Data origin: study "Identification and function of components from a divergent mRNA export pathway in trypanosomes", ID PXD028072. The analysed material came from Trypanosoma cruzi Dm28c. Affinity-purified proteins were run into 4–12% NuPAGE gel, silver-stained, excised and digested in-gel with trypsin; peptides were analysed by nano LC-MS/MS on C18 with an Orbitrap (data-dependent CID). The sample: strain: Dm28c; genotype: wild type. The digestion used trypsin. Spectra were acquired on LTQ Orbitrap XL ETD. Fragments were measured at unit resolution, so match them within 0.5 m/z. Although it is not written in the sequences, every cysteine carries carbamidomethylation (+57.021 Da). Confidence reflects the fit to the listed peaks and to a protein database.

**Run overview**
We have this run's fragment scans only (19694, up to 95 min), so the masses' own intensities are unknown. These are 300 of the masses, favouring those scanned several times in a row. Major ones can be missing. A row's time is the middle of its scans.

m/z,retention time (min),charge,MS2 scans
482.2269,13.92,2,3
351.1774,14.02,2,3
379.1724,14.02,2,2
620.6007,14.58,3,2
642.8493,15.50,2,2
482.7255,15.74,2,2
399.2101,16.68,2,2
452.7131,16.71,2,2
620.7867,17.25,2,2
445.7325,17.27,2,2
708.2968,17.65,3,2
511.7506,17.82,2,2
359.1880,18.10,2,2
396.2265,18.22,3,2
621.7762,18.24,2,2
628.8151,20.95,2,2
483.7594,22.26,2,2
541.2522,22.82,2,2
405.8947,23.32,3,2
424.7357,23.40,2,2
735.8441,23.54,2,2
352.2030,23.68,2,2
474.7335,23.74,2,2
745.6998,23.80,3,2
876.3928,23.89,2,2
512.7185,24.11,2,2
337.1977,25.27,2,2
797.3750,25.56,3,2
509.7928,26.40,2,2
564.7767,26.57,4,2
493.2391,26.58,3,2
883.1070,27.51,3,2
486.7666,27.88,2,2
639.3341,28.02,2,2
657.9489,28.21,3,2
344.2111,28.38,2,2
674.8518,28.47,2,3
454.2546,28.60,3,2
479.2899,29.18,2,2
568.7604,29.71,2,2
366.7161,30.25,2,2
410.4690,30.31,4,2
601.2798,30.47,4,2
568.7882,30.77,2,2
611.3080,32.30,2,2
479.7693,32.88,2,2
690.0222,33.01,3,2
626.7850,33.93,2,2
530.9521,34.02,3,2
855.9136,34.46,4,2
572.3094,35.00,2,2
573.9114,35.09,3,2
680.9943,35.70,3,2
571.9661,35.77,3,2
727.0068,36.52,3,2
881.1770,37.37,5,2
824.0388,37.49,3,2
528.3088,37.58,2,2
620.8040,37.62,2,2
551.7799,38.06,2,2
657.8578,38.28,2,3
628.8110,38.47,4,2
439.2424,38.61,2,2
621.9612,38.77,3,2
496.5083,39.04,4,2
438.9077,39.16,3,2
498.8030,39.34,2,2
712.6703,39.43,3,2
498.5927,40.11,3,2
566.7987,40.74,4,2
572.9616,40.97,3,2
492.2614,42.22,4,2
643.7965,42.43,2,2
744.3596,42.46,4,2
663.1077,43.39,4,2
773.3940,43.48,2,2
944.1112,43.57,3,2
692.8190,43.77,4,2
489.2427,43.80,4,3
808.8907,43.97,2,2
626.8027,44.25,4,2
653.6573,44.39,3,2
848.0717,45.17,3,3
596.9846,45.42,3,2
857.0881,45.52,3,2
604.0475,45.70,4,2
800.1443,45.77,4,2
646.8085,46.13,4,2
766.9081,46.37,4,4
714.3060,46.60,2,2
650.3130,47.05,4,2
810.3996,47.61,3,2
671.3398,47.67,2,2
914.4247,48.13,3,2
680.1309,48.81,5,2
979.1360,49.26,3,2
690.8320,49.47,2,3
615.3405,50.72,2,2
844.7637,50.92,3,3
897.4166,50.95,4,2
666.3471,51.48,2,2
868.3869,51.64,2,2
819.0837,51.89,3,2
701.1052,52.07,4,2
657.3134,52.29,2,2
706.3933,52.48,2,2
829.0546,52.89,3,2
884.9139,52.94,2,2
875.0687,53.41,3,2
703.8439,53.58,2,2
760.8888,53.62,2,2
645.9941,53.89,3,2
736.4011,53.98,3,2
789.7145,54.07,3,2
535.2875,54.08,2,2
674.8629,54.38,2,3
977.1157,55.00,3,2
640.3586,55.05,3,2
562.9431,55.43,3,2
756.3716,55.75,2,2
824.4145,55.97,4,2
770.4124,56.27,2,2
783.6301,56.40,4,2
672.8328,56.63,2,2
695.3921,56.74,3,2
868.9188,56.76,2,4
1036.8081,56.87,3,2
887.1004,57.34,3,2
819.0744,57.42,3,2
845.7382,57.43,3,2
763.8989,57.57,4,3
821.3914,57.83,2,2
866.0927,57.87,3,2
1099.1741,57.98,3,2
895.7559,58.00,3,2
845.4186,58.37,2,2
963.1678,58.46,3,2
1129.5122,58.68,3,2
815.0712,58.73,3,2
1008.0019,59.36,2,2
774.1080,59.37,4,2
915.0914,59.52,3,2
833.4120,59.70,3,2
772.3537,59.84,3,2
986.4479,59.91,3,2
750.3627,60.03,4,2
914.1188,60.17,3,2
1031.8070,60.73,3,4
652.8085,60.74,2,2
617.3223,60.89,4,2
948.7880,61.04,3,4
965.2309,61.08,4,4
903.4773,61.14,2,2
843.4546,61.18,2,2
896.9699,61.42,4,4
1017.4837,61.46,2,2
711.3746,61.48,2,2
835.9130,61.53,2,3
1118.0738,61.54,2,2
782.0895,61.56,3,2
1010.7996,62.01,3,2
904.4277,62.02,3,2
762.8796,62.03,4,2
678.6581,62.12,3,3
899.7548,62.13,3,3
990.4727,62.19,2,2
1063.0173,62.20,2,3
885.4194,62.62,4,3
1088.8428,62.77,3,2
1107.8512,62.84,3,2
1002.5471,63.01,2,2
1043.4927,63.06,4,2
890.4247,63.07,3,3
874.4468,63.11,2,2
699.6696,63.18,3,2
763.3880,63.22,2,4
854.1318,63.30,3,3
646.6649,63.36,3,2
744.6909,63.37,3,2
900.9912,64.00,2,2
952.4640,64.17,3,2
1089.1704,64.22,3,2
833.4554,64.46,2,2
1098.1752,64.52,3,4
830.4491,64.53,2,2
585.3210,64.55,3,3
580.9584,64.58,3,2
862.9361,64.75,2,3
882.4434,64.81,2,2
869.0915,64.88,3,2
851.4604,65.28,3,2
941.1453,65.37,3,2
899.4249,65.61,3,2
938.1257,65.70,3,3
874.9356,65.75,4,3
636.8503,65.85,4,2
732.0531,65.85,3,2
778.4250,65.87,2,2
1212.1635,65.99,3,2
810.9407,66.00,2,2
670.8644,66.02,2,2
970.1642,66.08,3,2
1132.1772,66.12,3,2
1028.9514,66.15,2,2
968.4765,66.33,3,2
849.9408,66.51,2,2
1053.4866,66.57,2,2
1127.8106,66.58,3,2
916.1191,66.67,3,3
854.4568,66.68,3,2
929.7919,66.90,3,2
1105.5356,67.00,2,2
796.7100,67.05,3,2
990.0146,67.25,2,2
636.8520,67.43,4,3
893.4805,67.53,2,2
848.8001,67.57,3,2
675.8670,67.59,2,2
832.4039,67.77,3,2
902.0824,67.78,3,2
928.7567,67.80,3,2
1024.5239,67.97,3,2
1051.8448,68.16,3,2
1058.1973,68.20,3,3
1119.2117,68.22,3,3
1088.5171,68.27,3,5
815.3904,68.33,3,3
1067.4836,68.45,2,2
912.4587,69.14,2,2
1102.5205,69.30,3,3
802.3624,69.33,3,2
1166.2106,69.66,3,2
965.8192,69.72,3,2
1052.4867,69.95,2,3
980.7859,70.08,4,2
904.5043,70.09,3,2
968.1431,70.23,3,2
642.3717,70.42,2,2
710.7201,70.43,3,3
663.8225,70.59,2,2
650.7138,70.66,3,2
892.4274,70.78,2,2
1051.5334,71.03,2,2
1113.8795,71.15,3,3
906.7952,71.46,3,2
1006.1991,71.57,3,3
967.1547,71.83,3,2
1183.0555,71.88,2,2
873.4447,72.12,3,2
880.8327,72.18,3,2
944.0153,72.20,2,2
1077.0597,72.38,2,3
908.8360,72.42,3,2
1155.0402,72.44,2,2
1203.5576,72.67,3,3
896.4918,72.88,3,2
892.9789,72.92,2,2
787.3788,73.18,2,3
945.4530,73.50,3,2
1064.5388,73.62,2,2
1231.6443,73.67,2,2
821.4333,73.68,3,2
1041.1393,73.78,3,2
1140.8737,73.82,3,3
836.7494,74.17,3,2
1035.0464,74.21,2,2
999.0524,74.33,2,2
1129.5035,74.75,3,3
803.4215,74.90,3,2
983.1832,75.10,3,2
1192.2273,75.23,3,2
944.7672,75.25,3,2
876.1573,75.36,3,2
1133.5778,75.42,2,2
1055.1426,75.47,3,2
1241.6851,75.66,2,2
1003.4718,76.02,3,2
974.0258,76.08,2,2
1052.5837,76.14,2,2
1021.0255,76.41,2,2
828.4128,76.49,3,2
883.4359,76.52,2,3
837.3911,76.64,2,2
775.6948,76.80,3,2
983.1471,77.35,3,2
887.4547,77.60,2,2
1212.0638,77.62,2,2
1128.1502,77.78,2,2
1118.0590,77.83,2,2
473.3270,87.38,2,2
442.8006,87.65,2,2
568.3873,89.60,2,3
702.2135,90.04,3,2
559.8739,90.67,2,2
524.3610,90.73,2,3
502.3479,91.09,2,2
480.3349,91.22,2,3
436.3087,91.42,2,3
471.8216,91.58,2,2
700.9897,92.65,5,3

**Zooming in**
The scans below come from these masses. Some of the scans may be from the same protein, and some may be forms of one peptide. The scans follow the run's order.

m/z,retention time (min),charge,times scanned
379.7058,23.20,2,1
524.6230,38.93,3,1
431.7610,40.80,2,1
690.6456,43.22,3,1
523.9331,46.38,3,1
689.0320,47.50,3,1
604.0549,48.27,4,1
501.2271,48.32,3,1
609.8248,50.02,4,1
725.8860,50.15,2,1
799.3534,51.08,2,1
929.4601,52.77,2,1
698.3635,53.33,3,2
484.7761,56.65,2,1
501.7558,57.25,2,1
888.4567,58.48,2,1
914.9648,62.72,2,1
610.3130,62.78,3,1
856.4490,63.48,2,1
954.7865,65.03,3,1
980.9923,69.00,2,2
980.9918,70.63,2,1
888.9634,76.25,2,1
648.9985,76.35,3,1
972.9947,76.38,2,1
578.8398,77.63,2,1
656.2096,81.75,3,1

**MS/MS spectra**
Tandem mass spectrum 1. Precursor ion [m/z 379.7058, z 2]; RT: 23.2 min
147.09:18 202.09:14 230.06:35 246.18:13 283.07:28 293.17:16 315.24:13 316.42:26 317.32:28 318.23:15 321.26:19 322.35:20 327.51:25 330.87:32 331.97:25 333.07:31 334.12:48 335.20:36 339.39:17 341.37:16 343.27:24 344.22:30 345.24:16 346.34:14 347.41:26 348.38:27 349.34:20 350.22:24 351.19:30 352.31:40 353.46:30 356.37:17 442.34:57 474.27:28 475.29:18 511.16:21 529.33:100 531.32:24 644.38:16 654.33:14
Suggested sequence: NDSPVVK (prob. 99%)
Peak identities:
y1	147.09
y2	246.18
y4	442.34
y5	529.33
y6	644.38
b2	230.06
b3	317.32
a2	202.09

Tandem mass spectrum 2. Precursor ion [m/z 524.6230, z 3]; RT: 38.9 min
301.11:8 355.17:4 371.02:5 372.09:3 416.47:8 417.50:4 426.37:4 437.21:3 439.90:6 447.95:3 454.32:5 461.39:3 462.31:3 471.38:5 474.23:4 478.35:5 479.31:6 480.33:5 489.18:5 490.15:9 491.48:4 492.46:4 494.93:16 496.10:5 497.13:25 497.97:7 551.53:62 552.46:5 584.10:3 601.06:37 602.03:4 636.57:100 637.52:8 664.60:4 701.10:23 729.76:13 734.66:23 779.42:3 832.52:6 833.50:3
Suggested sequence: NGEAVIRPYTPINK (prob. 99%)
Peak identities:
y7	832.52
y8^2	494.93
y10^2	601.06
y11^2	636.57
y12^2	701.10
y13^2	729.76
b3	301.11
b4-NH3	355.17
y9^2 or b10^2	551.53
y7 M+1	833.50

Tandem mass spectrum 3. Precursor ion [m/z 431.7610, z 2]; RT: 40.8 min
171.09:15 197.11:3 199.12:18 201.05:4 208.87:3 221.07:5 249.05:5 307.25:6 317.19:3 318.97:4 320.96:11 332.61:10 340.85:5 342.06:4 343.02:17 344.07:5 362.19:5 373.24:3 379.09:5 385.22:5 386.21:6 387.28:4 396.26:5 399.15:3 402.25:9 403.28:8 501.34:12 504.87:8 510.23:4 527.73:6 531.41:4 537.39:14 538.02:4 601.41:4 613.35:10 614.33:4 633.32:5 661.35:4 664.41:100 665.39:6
Suggested sequence: VVYVNLR (prob. 90%)
Peak identities:
y3	402.25
y4	501.34
y5	664.41
y5^2	332.61
b2	199.12
b3	362.19
y3-NH3	385.22
a2	171.09
y5 M+1	665.39

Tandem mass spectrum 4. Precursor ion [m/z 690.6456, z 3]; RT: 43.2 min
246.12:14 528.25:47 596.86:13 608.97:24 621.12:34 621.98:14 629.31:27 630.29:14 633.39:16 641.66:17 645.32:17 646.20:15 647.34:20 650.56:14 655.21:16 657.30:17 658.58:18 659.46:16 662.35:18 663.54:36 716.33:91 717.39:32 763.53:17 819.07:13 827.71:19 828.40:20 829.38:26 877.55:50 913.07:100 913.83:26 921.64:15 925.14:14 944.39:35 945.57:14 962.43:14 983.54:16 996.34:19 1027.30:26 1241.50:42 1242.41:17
Suggested sequence: NMAVEHDDDVDISTPFHK (prob. 99%)
Peak identities:
y4	528.25
y5	629.31
y6	716.33
y7	829.38
y8	944.39
y13^2	763.53
y14^2	827.71
y15^2	877.55
y16^2	913.07
y16^3	608.97
b2	246.12
b9	1027.30
b11	1241.50
b11^2	621.12
b17^2	962.43
y14-H2O^2	819.07
y5 M+1	630.29
y6 M+1	717.39
y8 M+1	945.57
b11 M+1	1242.41

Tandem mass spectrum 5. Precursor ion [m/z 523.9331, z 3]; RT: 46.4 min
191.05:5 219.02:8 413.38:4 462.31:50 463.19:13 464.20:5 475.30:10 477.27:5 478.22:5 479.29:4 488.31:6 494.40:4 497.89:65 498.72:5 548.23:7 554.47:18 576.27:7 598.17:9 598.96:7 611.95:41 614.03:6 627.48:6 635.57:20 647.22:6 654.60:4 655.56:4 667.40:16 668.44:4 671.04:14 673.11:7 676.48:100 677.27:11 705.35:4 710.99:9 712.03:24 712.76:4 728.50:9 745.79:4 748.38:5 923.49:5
Suggested sequence: FAEDIAPLCHVAAR (prob. 99%)
Peak identities:
y8	923.49
y8^2	462.31
y9^2	497.89
y10^2	554.47
y11^2	611.95
y12^2	676.48
y13^2	712.03
y13^3	475.30
b2	219.02
b5	576.27
b6	647.22
b11^2	627.48
y12-H2O^2	667.40
a2	191.05

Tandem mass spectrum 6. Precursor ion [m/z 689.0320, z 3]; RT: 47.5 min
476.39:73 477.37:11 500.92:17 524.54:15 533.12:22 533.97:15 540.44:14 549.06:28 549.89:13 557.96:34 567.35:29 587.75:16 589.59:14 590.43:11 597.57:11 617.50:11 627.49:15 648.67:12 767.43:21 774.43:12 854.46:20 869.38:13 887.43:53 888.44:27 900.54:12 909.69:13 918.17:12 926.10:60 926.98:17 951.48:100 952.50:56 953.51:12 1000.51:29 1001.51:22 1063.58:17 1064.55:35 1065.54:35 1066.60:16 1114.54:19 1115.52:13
Suggested sequence: VNTKDDTILNPSTVYGVTK (prob. 99%)
Peak identities:
y5	567.35
y7	767.43
y8	854.46
y9	951.48
y9^2	476.39
y10^2	533.12
b7	774.43
b8	887.43
b9	1000.51
b9^2	500.92
b10	1114.54
b10^2	557.96
b17^2	909.69
b8-H2O	869.38
b17-H2O^2	900.54
b8 M+1	888.44
y9 M+1	952.50
b9 M+1	1001.51
b10 M+1	1115.52

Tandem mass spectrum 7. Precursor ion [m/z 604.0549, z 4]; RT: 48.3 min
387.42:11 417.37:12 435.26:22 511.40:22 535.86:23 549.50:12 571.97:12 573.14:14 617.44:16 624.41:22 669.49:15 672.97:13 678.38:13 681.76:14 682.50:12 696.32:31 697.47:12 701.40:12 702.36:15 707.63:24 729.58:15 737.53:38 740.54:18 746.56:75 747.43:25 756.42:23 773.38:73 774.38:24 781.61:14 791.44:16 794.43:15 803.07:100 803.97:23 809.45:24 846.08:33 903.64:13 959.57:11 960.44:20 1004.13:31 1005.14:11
Suggested sequence: GHVLSDSLIEEHDEEVLNHLK (prob. 99%)
Peak identities:
y4	511.40
y5	624.41
y10^2	617.44
y11^2	681.76
y12^2	746.56
y13^2	803.07
y13^3	535.86
y16^2	960.44
y17^2	1004.13
b7	696.32
b8	809.45
b14^2	781.61
b15^2	846.08
y12-H2O^2	737.53
b7-H2O	678.38
b8-H2O	791.44
b7 M+1	697.47

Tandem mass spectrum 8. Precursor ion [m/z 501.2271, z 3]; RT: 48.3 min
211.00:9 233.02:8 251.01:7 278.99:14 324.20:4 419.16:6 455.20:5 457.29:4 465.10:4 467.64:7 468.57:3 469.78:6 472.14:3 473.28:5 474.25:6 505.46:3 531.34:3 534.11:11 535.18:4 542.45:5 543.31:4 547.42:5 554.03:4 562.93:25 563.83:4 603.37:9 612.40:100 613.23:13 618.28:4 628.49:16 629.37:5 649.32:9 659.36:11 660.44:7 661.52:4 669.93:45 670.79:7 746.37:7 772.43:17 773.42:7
Suggested sequence: YDVDKMTDDMLR (prob. 99%)
Peak identities:
y3	419.16
y4	534.11
y5	649.32
y9^2	562.93
y10^2	612.40
y11^2	669.93
b2	278.99
a2	251.01
y10-H2O^2 or b5-H2O	603.37
y4 M+1	535.18

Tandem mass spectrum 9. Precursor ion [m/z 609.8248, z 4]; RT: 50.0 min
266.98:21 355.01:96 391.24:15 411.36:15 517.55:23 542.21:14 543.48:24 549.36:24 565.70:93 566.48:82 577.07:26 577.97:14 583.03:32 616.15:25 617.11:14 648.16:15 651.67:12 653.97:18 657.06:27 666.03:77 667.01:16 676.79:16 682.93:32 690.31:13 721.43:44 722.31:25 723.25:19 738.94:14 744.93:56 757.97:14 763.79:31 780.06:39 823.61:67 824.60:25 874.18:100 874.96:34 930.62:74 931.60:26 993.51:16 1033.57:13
Suggested sequence: FGADSVLTSDLVTPPEKHPLAGGK (prob. 99%)
Peak identities:
y6	542.21
y10	1033.57
y10^2	517.55
y12^2	616.15
y12^3	411.36
y13^2	666.03
y15^2	780.06
y16^2	823.61
y17^2	874.18
y17^3	583.03
y18^2	930.62
y20^3	682.93
y21^3	721.43
y22^3	744.93
y23^3	763.79
b4	391.24
b7	690.31
b10	993.51
y13-H2O^2	657.06
y16^3 or a6	549.36
b6 or y17-H2O^3	577.07
b13^2 or y19^3	653.97

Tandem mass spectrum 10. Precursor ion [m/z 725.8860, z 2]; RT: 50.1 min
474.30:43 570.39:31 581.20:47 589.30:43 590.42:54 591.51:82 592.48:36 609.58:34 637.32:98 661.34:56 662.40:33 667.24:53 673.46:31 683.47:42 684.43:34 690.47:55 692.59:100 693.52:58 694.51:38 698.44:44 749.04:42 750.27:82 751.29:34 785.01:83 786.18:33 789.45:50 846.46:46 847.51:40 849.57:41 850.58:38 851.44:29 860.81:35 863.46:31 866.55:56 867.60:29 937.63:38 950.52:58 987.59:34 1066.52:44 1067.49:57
Suggested sequence: NTTAISLIYANNR (prob. 90%)
Peak identities:
y4	474.30
y5	637.32
y6	750.27
y7	863.46
y8	950.52
y6 M+1	751.29

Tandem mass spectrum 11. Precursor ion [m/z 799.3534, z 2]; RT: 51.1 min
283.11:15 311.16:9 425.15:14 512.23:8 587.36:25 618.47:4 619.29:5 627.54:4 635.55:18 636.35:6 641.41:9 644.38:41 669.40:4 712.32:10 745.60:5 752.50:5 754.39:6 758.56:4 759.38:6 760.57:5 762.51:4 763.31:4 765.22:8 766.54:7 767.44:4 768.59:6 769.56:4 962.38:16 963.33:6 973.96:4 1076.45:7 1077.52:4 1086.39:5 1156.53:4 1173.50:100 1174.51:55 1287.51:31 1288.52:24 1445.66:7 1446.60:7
Suggested sequence: YFNPNYSAEFMSK (prob. 99%)
Peak identities:
y4	512.23
y5	641.41
y6	712.32
y8	962.38
y9	1076.45
y10	1173.50
y10^2	587.36
y11	1287.51
y11^2	644.38
b2	311.16
b3	425.15
b9	1086.39
y10-NH3	1156.53
y11-H2O^2	635.55
b5-NH3	619.29
a2	283.11
y8 M+1	963.33
y9 M+1	1077.52
y10 M+1	1174.51
y11 M+1	1288.52

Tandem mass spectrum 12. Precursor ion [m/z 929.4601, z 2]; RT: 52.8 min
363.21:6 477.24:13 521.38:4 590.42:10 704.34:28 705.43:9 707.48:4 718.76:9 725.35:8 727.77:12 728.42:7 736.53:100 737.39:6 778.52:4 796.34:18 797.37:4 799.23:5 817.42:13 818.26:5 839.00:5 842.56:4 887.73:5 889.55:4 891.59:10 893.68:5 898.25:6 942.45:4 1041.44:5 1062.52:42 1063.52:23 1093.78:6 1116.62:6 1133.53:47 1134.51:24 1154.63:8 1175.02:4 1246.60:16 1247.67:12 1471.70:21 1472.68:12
Suggested sequence: GEAEPQLAMNLNINSTR (prob. 99%)
Peak identities:
y3	363.21
y4	477.24
y5	590.42
y6	704.34
y7	817.42
y9	1062.52
y10	1133.53
y11	1246.60
y13	1471.70
y13^2	736.53
b7	725.35
b8	796.34
b10	1041.44
b11	1154.63
y10-NH3	1116.62
y6 M+1	705.43
b8 M+1	797.37
y7 M+1	818.26
y9 M+1	1063.52
y10 M+1	1134.51
y11 M+1	1247.67
y13 M+1	1472.68

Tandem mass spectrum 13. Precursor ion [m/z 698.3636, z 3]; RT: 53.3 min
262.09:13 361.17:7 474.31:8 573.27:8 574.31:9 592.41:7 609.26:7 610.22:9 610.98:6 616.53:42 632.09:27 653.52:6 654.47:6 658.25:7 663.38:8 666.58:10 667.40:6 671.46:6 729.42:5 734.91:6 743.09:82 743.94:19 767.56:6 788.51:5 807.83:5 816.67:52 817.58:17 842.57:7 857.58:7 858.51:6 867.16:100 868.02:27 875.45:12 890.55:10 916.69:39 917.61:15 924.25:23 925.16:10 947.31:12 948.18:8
Suggested sequence: FNVTFPNRLESSQVDALR (prob. 99%)
Peak identities:
y4	474.31
y5	573.27
y7	788.51
y8	875.45
y13^2	743.09
y14^2	816.67
y15^2	867.16
y16^2	916.69
b2	262.09
b3	361.17
b5	609.26
b10^2	610.22
b11^2	653.52
y8-H2O	857.58

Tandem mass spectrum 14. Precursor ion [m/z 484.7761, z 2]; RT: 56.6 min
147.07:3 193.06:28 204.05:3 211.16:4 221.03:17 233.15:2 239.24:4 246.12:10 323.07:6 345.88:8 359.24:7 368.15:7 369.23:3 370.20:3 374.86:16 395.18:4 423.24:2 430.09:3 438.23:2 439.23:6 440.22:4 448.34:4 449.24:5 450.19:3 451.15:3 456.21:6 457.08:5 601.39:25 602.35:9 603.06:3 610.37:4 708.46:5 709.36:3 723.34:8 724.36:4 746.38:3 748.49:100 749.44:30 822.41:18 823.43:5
Suggested sequence: GYFEILVK (prob. 99%)
Peak identities:
y1	147.07
y2	246.12
y3	359.24
y5	601.39
y6	748.49
y6^2	374.86
y7^2	456.21
b2	221.03
b3	368.15
b5	610.37
b6	723.34
b7	822.41
a2	193.06
y5 M+1	602.35
b6 M+1	724.36
y6 M+1	749.44
b7 M+1	823.43

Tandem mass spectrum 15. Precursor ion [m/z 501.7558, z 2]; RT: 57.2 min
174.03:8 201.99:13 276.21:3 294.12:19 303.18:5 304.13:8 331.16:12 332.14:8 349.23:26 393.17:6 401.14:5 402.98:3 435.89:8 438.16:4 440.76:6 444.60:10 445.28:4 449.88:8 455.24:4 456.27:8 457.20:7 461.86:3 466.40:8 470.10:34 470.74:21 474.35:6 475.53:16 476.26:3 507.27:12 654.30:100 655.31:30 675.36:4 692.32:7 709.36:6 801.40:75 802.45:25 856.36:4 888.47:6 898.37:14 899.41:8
Suggested sequence: NSFFNVFK (prob. 99%)
Peak identities:
y2	294.12
y3	393.17
y4	507.27
y5	654.30
y6	801.40
y6^2	401.14
y7	888.47
y7^2	444.60
b2	201.99
b3	349.23
b6	709.36
b7	856.36
y2-H2O	276.21
b3-H2O	331.16
b6-NH3	692.32
a2	174.03
y5 M+1	655.31
y6 M+1	802.45

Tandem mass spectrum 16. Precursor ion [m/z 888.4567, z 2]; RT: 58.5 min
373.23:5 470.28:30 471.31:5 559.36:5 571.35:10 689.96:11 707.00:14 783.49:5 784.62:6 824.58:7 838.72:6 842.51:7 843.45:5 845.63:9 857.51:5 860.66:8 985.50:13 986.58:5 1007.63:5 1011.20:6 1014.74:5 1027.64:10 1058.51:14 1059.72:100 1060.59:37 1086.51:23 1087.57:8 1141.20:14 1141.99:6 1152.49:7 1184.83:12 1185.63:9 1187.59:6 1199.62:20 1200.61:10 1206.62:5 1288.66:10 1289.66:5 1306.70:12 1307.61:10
Suggested sequence: FGADSVLTSDLVTPPEK (prob. 90%)
Peak identities:
y4	470.28
y5	571.35
y7	783.49
y9	985.50
y10	1086.51
y11	1199.62
b13	1306.70
b6-H2O	559.36
b12-H2O	1187.59
b13-H2O	1288.66
y4 M+1	471.31
y9 M+1	986.58
y10 M+1	1087.57
y11 M+1	1200.61
b13 M+1	1307.61

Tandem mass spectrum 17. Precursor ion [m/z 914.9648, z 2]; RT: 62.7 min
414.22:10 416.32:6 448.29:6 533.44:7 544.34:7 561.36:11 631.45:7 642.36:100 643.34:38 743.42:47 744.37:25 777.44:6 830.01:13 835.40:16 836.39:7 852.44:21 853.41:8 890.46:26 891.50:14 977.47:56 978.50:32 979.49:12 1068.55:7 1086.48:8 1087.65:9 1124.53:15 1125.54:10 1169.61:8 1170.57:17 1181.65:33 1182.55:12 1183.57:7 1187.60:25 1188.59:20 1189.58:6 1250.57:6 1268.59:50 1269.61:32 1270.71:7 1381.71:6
Suggested sequence: AVYNISGFSFTPEQLR (prob. 99%)
Peak identities:
y3	416.32
y5	642.36
y6	743.42
y7	890.46
y8	977.47
y9	1124.53
y10	1181.65
y11	1268.59
y12	1381.71
y14^2	830.01
b4	448.29
b5	561.36
b8	852.44
b10	1086.48
b11	1187.60
y11-H2O	1250.57
b5-NH3	544.34
b6-NH3	631.45
b8-NH3	835.40
b10-H2O	1068.55
b11-H2O	1169.61
b11-NH3	1170.57
a5	533.44
y5 M+1	643.34
y6 M+1	744.37
b8-NH3 M+1	836.39
b8 M+1	853.41
y7 M+1	891.50
y8 M+1	978.50
y9 M+1	1125.54
y10 M+1	1182.55
b11 M+1	1188.59
y11 M+1	1269.61

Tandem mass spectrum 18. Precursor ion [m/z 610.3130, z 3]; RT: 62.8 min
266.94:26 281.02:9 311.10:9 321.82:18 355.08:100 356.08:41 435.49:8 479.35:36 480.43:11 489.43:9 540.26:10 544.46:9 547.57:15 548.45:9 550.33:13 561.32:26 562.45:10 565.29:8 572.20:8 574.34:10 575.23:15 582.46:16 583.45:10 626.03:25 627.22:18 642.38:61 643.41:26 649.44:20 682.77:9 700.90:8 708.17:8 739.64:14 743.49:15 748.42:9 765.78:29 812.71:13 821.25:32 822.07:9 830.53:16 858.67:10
Same neutral mass as scan 17, in a different charge state and at about the same time. Shared peaks include that scan's b5, y5 and y6.
Suggested sequence: AVYNISGFSFTPEQLR (prob. 90%)
Peak identities:
y5	642.38
y5^2	321.82
y6	743.49
y8^2	489.43
y13^2	748.42
b5	561.32
b5 M+1	562.45
y5 M+1	643.41

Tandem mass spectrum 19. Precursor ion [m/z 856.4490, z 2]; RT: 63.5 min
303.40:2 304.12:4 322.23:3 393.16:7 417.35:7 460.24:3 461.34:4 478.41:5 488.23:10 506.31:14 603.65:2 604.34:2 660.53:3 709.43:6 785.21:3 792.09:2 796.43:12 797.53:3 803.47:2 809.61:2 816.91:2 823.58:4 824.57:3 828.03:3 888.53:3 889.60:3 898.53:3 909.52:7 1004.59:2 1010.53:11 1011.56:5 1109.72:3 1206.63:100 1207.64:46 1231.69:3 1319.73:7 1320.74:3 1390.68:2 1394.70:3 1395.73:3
Suggested sequence: ASYALPVTLSDLYNGK (prob. 99%)
Peak identities:
y6	709.43
y7	796.43
y8	909.52
y9	1010.53
y10	1109.72
y11	1206.63
y12	1319.73
y12^2	660.53
y13	1390.68
b3	322.23
b4	393.16
b5	506.31
b8	803.47
b12	1231.69
b13	1394.70
b3-H2O	304.12
b5-H2O	488.23
b9-H2O	898.53
a5	478.41
a9	888.53
y7 M+1	797.53
y9 M+1	1011.56
y11 M+1	1207.64
y12 M+1	1320.74
b13 M+1	1395.73

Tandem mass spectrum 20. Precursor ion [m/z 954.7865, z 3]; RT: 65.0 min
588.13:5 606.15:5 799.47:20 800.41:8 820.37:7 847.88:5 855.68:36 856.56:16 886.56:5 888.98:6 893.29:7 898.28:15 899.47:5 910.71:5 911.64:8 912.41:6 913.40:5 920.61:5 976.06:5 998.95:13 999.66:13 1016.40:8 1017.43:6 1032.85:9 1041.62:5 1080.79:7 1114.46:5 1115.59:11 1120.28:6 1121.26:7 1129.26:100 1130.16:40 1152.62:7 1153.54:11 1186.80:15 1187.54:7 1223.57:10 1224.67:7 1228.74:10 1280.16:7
Suggested sequence: GEGSCDPYTGEPGDIVIVLEQVKDER (prob. 90%)
Peak identities:
y9	1115.59
y10	1228.74
y15^2	855.68
y18^2	998.95
y19^2	1080.79
y20^2	1129.26
y21^2	1186.80
b6	606.15
b11	1153.54
b24^2	1280.16
b6-H2O	588.13

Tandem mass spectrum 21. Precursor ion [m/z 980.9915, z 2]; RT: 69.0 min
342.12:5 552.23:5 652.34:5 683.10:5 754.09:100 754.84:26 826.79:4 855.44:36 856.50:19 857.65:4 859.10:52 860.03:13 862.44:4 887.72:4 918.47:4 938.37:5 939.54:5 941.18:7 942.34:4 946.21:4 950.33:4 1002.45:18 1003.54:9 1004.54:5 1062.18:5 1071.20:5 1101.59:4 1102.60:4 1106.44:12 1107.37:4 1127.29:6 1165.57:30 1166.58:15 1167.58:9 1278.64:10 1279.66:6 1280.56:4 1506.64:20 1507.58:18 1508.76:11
Suggested sequence: DEPLPMLYM[Oxidation]PDALGGVVK (prob. 90%)
Peak identities:
y9	855.44
y10	1002.45
y11	1165.57
y12	1278.64
y14	1506.64
y14^2	754.09
y16^2	859.10
b3	342.12
b5	552.23
b9	1106.44
y9 M+1	856.50
y10 M+1	1003.54
b9 M+1	1107.37
y11 M+1	1166.58
y12 M+1	1279.66
y14 M+1	1507.58

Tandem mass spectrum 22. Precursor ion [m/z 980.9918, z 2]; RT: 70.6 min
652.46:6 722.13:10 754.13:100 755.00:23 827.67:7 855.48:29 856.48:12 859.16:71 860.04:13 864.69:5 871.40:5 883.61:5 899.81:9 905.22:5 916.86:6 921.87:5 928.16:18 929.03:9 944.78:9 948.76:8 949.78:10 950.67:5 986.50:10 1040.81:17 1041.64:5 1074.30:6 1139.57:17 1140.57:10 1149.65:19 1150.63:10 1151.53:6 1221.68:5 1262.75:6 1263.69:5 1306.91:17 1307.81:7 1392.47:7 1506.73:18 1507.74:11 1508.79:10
Same precursor as scan 21, but 2 min later. A modification may sit on another residue here, which would move the fragments between the two sites. Shared peaks include that scan's y9, y14, y14^2 and y16^2.
Suggested sequence: DEPLPM[Oxidation]LYMPDALGGVVK (prob. 90%)
Peak identities:
y9	855.48
y10	986.50
y11	1149.65
y12	1262.75
y14	1506.73
y14^2	754.13
y16^2	859.16
y9 M+1	856.48
y11 M+1	1150.63
y12 M+1	1263.69
y14 M+1	1507.74

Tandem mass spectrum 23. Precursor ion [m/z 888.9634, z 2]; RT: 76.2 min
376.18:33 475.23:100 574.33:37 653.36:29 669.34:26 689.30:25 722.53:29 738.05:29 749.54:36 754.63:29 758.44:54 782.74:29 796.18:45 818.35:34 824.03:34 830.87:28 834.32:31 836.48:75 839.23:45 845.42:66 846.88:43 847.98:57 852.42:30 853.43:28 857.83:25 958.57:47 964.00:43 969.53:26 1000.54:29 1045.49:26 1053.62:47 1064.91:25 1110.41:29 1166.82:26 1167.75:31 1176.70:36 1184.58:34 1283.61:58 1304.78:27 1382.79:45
Suggested sequence: no peptide assigned

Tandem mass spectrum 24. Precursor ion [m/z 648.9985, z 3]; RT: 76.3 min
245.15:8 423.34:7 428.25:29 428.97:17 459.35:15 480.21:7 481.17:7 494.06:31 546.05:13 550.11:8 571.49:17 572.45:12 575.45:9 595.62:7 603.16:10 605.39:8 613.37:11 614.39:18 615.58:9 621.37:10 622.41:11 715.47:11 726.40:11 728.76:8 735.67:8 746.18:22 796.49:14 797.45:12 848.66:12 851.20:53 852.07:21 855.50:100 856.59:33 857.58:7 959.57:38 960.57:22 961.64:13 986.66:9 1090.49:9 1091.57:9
Against scan 21, this peptide measures about 15.99 Da lighter. The peaks in common include scan 21's y9. Shifted by that mass, divided by the ion's charge: scan 21's b9 to 1090.49, y10 to 986.66, y14^2 to 746.18, y16^2 to 851.20.
Suggested sequence: DEPLPMLYMPDALGGVVK (prob. 90%)
Peak identities:
y5	459.35
y6	572.45
y9	855.50
y9^2	428.25
y10	986.66
y10^2	494.06
y11^2	575.45
y14^2	746.18
y16^2	851.20
b2	245.15
b7	796.49
b8	959.57
b8^2	480.21
b9	1090.49
b9^2	546.05
y9 M+1	856.59
b8 M+1	960.57

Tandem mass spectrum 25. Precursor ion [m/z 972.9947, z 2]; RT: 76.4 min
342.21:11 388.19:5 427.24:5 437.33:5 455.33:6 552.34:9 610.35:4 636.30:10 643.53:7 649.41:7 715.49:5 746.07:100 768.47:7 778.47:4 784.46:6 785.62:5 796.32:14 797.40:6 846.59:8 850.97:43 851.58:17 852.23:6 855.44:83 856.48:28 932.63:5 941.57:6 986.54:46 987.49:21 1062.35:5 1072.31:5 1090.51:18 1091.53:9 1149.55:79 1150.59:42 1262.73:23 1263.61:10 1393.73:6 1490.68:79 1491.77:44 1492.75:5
Same neutral mass as scan 24, in a different charge state and at about the same time. The peaks in common include scan 24's b7, b9, y9, y10, y14^2 and y16^2.
Suggested sequence: DEPLPMLYMPDALGGVVK (prob. 99%)
Peak identities:
y7	643.53
y9	855.44
y10	986.54
y11	1149.55
y12	1262.73
y13	1393.73
y14	1490.68
y14^2	746.07
y16^2	850.97
b3	342.21
b4	455.33
b5	552.34
b7	796.32
b9	1090.51
b4-H2O	437.33
b7-H2O	778.47
b8-H2O	941.57
b9-H2O	1072.31
a4	427.24
a7	768.47
b7 M+1	797.40
y9 M+1	856.48
y10 M+1	987.49
b9 M+1	1091.53
y11 M+1	1150.59
y12 M+1	1263.61
y14 M+1	1491.77

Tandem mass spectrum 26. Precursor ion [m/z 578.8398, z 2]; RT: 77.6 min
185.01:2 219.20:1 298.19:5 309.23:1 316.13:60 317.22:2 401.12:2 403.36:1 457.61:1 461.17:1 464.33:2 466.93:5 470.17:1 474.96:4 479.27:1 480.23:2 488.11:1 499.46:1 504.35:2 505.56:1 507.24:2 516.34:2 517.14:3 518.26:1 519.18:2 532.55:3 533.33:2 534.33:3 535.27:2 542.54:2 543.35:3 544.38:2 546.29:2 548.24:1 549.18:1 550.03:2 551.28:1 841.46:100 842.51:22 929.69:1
Suggested sequence: [Gln->pyro-Glu]-QIPVLHGLPSL (prob. 65%)
Peak identities:
y3	316.13
y9^2	466.93
b5	534.33
b8	841.46
y3-H2O	298.19
b5-NH3	517.14
b5-NH3 M+1	518.26
b8 M+1	842.51

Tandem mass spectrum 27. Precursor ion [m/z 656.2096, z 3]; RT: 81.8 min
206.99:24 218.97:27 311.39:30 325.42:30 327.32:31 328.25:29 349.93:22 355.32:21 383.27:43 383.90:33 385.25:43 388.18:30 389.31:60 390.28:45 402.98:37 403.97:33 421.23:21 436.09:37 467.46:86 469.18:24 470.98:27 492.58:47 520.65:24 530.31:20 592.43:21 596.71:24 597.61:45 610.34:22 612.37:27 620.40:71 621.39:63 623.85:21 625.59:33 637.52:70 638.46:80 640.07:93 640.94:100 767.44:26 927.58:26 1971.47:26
Suggested sequence: no peptide assigned

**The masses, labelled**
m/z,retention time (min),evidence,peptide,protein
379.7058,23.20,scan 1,NDSPVVK,Amidase domain-containing protein (V5BS79)
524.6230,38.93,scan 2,NGEAVIRPYTPINK,NADH-cytochrome b5 reductase (V5BVT5)
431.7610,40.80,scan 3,VVYVNLR,Amidase domain-containing protein (V5BS79)
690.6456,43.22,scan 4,NMAVEHDDDVDISTPFHK,Nucleosome assembly protein (V5BX23)
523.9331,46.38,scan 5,FAEDIAPLCHVAAR,Amidase domain-containing protein (V5BS79)
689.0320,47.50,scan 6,VNTKDDTILNPSTVYGVTK,"dTDP-glucose 4,6-dehydratase (V5BU59)"
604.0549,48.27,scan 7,GHVLSDSLIEEHDEEVLNHLK,Nucleosome assembly protein (V5BX23)
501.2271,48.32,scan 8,YDVDKMTDDMLR,"dTDP-glucose 4,6-dehydratase (V5BU59)"
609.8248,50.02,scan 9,FGADSVLTSDLVTPPEKHPLAGGK,"dTDP-glucose 4,6-dehydratase (V5BU59)"
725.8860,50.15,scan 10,NTTAISLIYANNR,NADH-cytochrome b5 reductase (V5BVT5)
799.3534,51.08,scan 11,YFNPNYSAEFMSK,Nucleosome assembly protein (V5BX23)
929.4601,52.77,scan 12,GEAEPQLAMNLNINSTR,"dTDP-glucose 4,6-dehydratase (V5BU59)"
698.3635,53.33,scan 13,FNVTFPNRLESSQVDALR,Heat shock protein DNAJ (V5AVT4)
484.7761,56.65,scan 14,GYFEILVK,NADH-cytochrome b5 reductase (V5BVT5)
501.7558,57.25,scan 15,NSFFNVFK,Nucleosome assembly protein (V5BX23)
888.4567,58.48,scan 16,FGADSVLTSDLVTPPEK,"dTDP-glucose 4,6-dehydratase (V5BU59)"
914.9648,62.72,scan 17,AVYNISGFSFTPEQLR,"dTDP-glucose 4,6-dehydratase (V5BU59)"
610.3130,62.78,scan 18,AVYNISGFSFTPEQLR,"dTDP-glucose 4,6-dehydratase (V5BU59)"
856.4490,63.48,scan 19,ASYALPVTLSDLYNGK,Heat shock protein DNAJ (V5AVT4)
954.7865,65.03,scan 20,GEGSCDPYTGEPGDIVIVLEQVKDER,Heat shock protein DNAJ (V5AVT4)
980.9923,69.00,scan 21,DEPLPMLYM[Oxidation]PDALGGVVK,"dTDP-glucose 4,6-dehydratase (V5BU59)"
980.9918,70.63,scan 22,DEPLPM[Oxidation]LYMPDALGGVVK,"dTDP-glucose 4,6-dehydratase (V5BU59)"
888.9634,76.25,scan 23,unlabelled,-
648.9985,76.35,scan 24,DEPLPMLYMPDALGGVVK,"dTDP-glucose 4,6-dehydratase (V5BU59)"
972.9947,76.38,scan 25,DEPLPMLYMPDALGGVVK,"dTDP-glucose 4,6-dehydratase (V5BU59)"
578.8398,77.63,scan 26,[Gln->pyro-Glu]-QIPVLHGLPSL (uncertain),"dTDP-glucose 4,6-dehydratase (V5BU59), if the peptide is right"
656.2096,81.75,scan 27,unlabelled,-

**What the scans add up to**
- Scans 1, 3 and 5: 3 peptides of Amidase domain-containing protein (TCDM_03869, V5BS79). These scans cover residues 169-175, 289-302 and 368-374 of its 599 residues.
- Scans 2, 10 and 14: 3 peptides of NADH-cytochrome b5 reductase (TCDM_02568, V5BVT5). These scans cover residues 82-95, 100-107 and 171-183 of its 288 residues.
- Scans 4, 7, 11 and 15: 4 peptides of Nucleosome assembly protein (TCDM_14158, V5BX23). These scans cover residues 6-36, 137-157 and 241-248 of its 357 residues.
- Scans 6, 8, 9, 12, 16, 17, 18, 21, 22, 24 and 25: 7 peptides of dTDP-glucose 4,6-dehydratase (TCDM_01461, V5BU59). These scans cover residues 37-60, 96-112, 141-159, 220-237, 249-264 and 310-321 of its 332 residues. Scan 26 may belong here too.
- Scans 13, 19 and 20: 3 peptides of Heat shock protein DNAJ (TCDM_06863, V5AVT4). These scans cover residues 72-87, 190-215 and 289-306 of its 358 residues.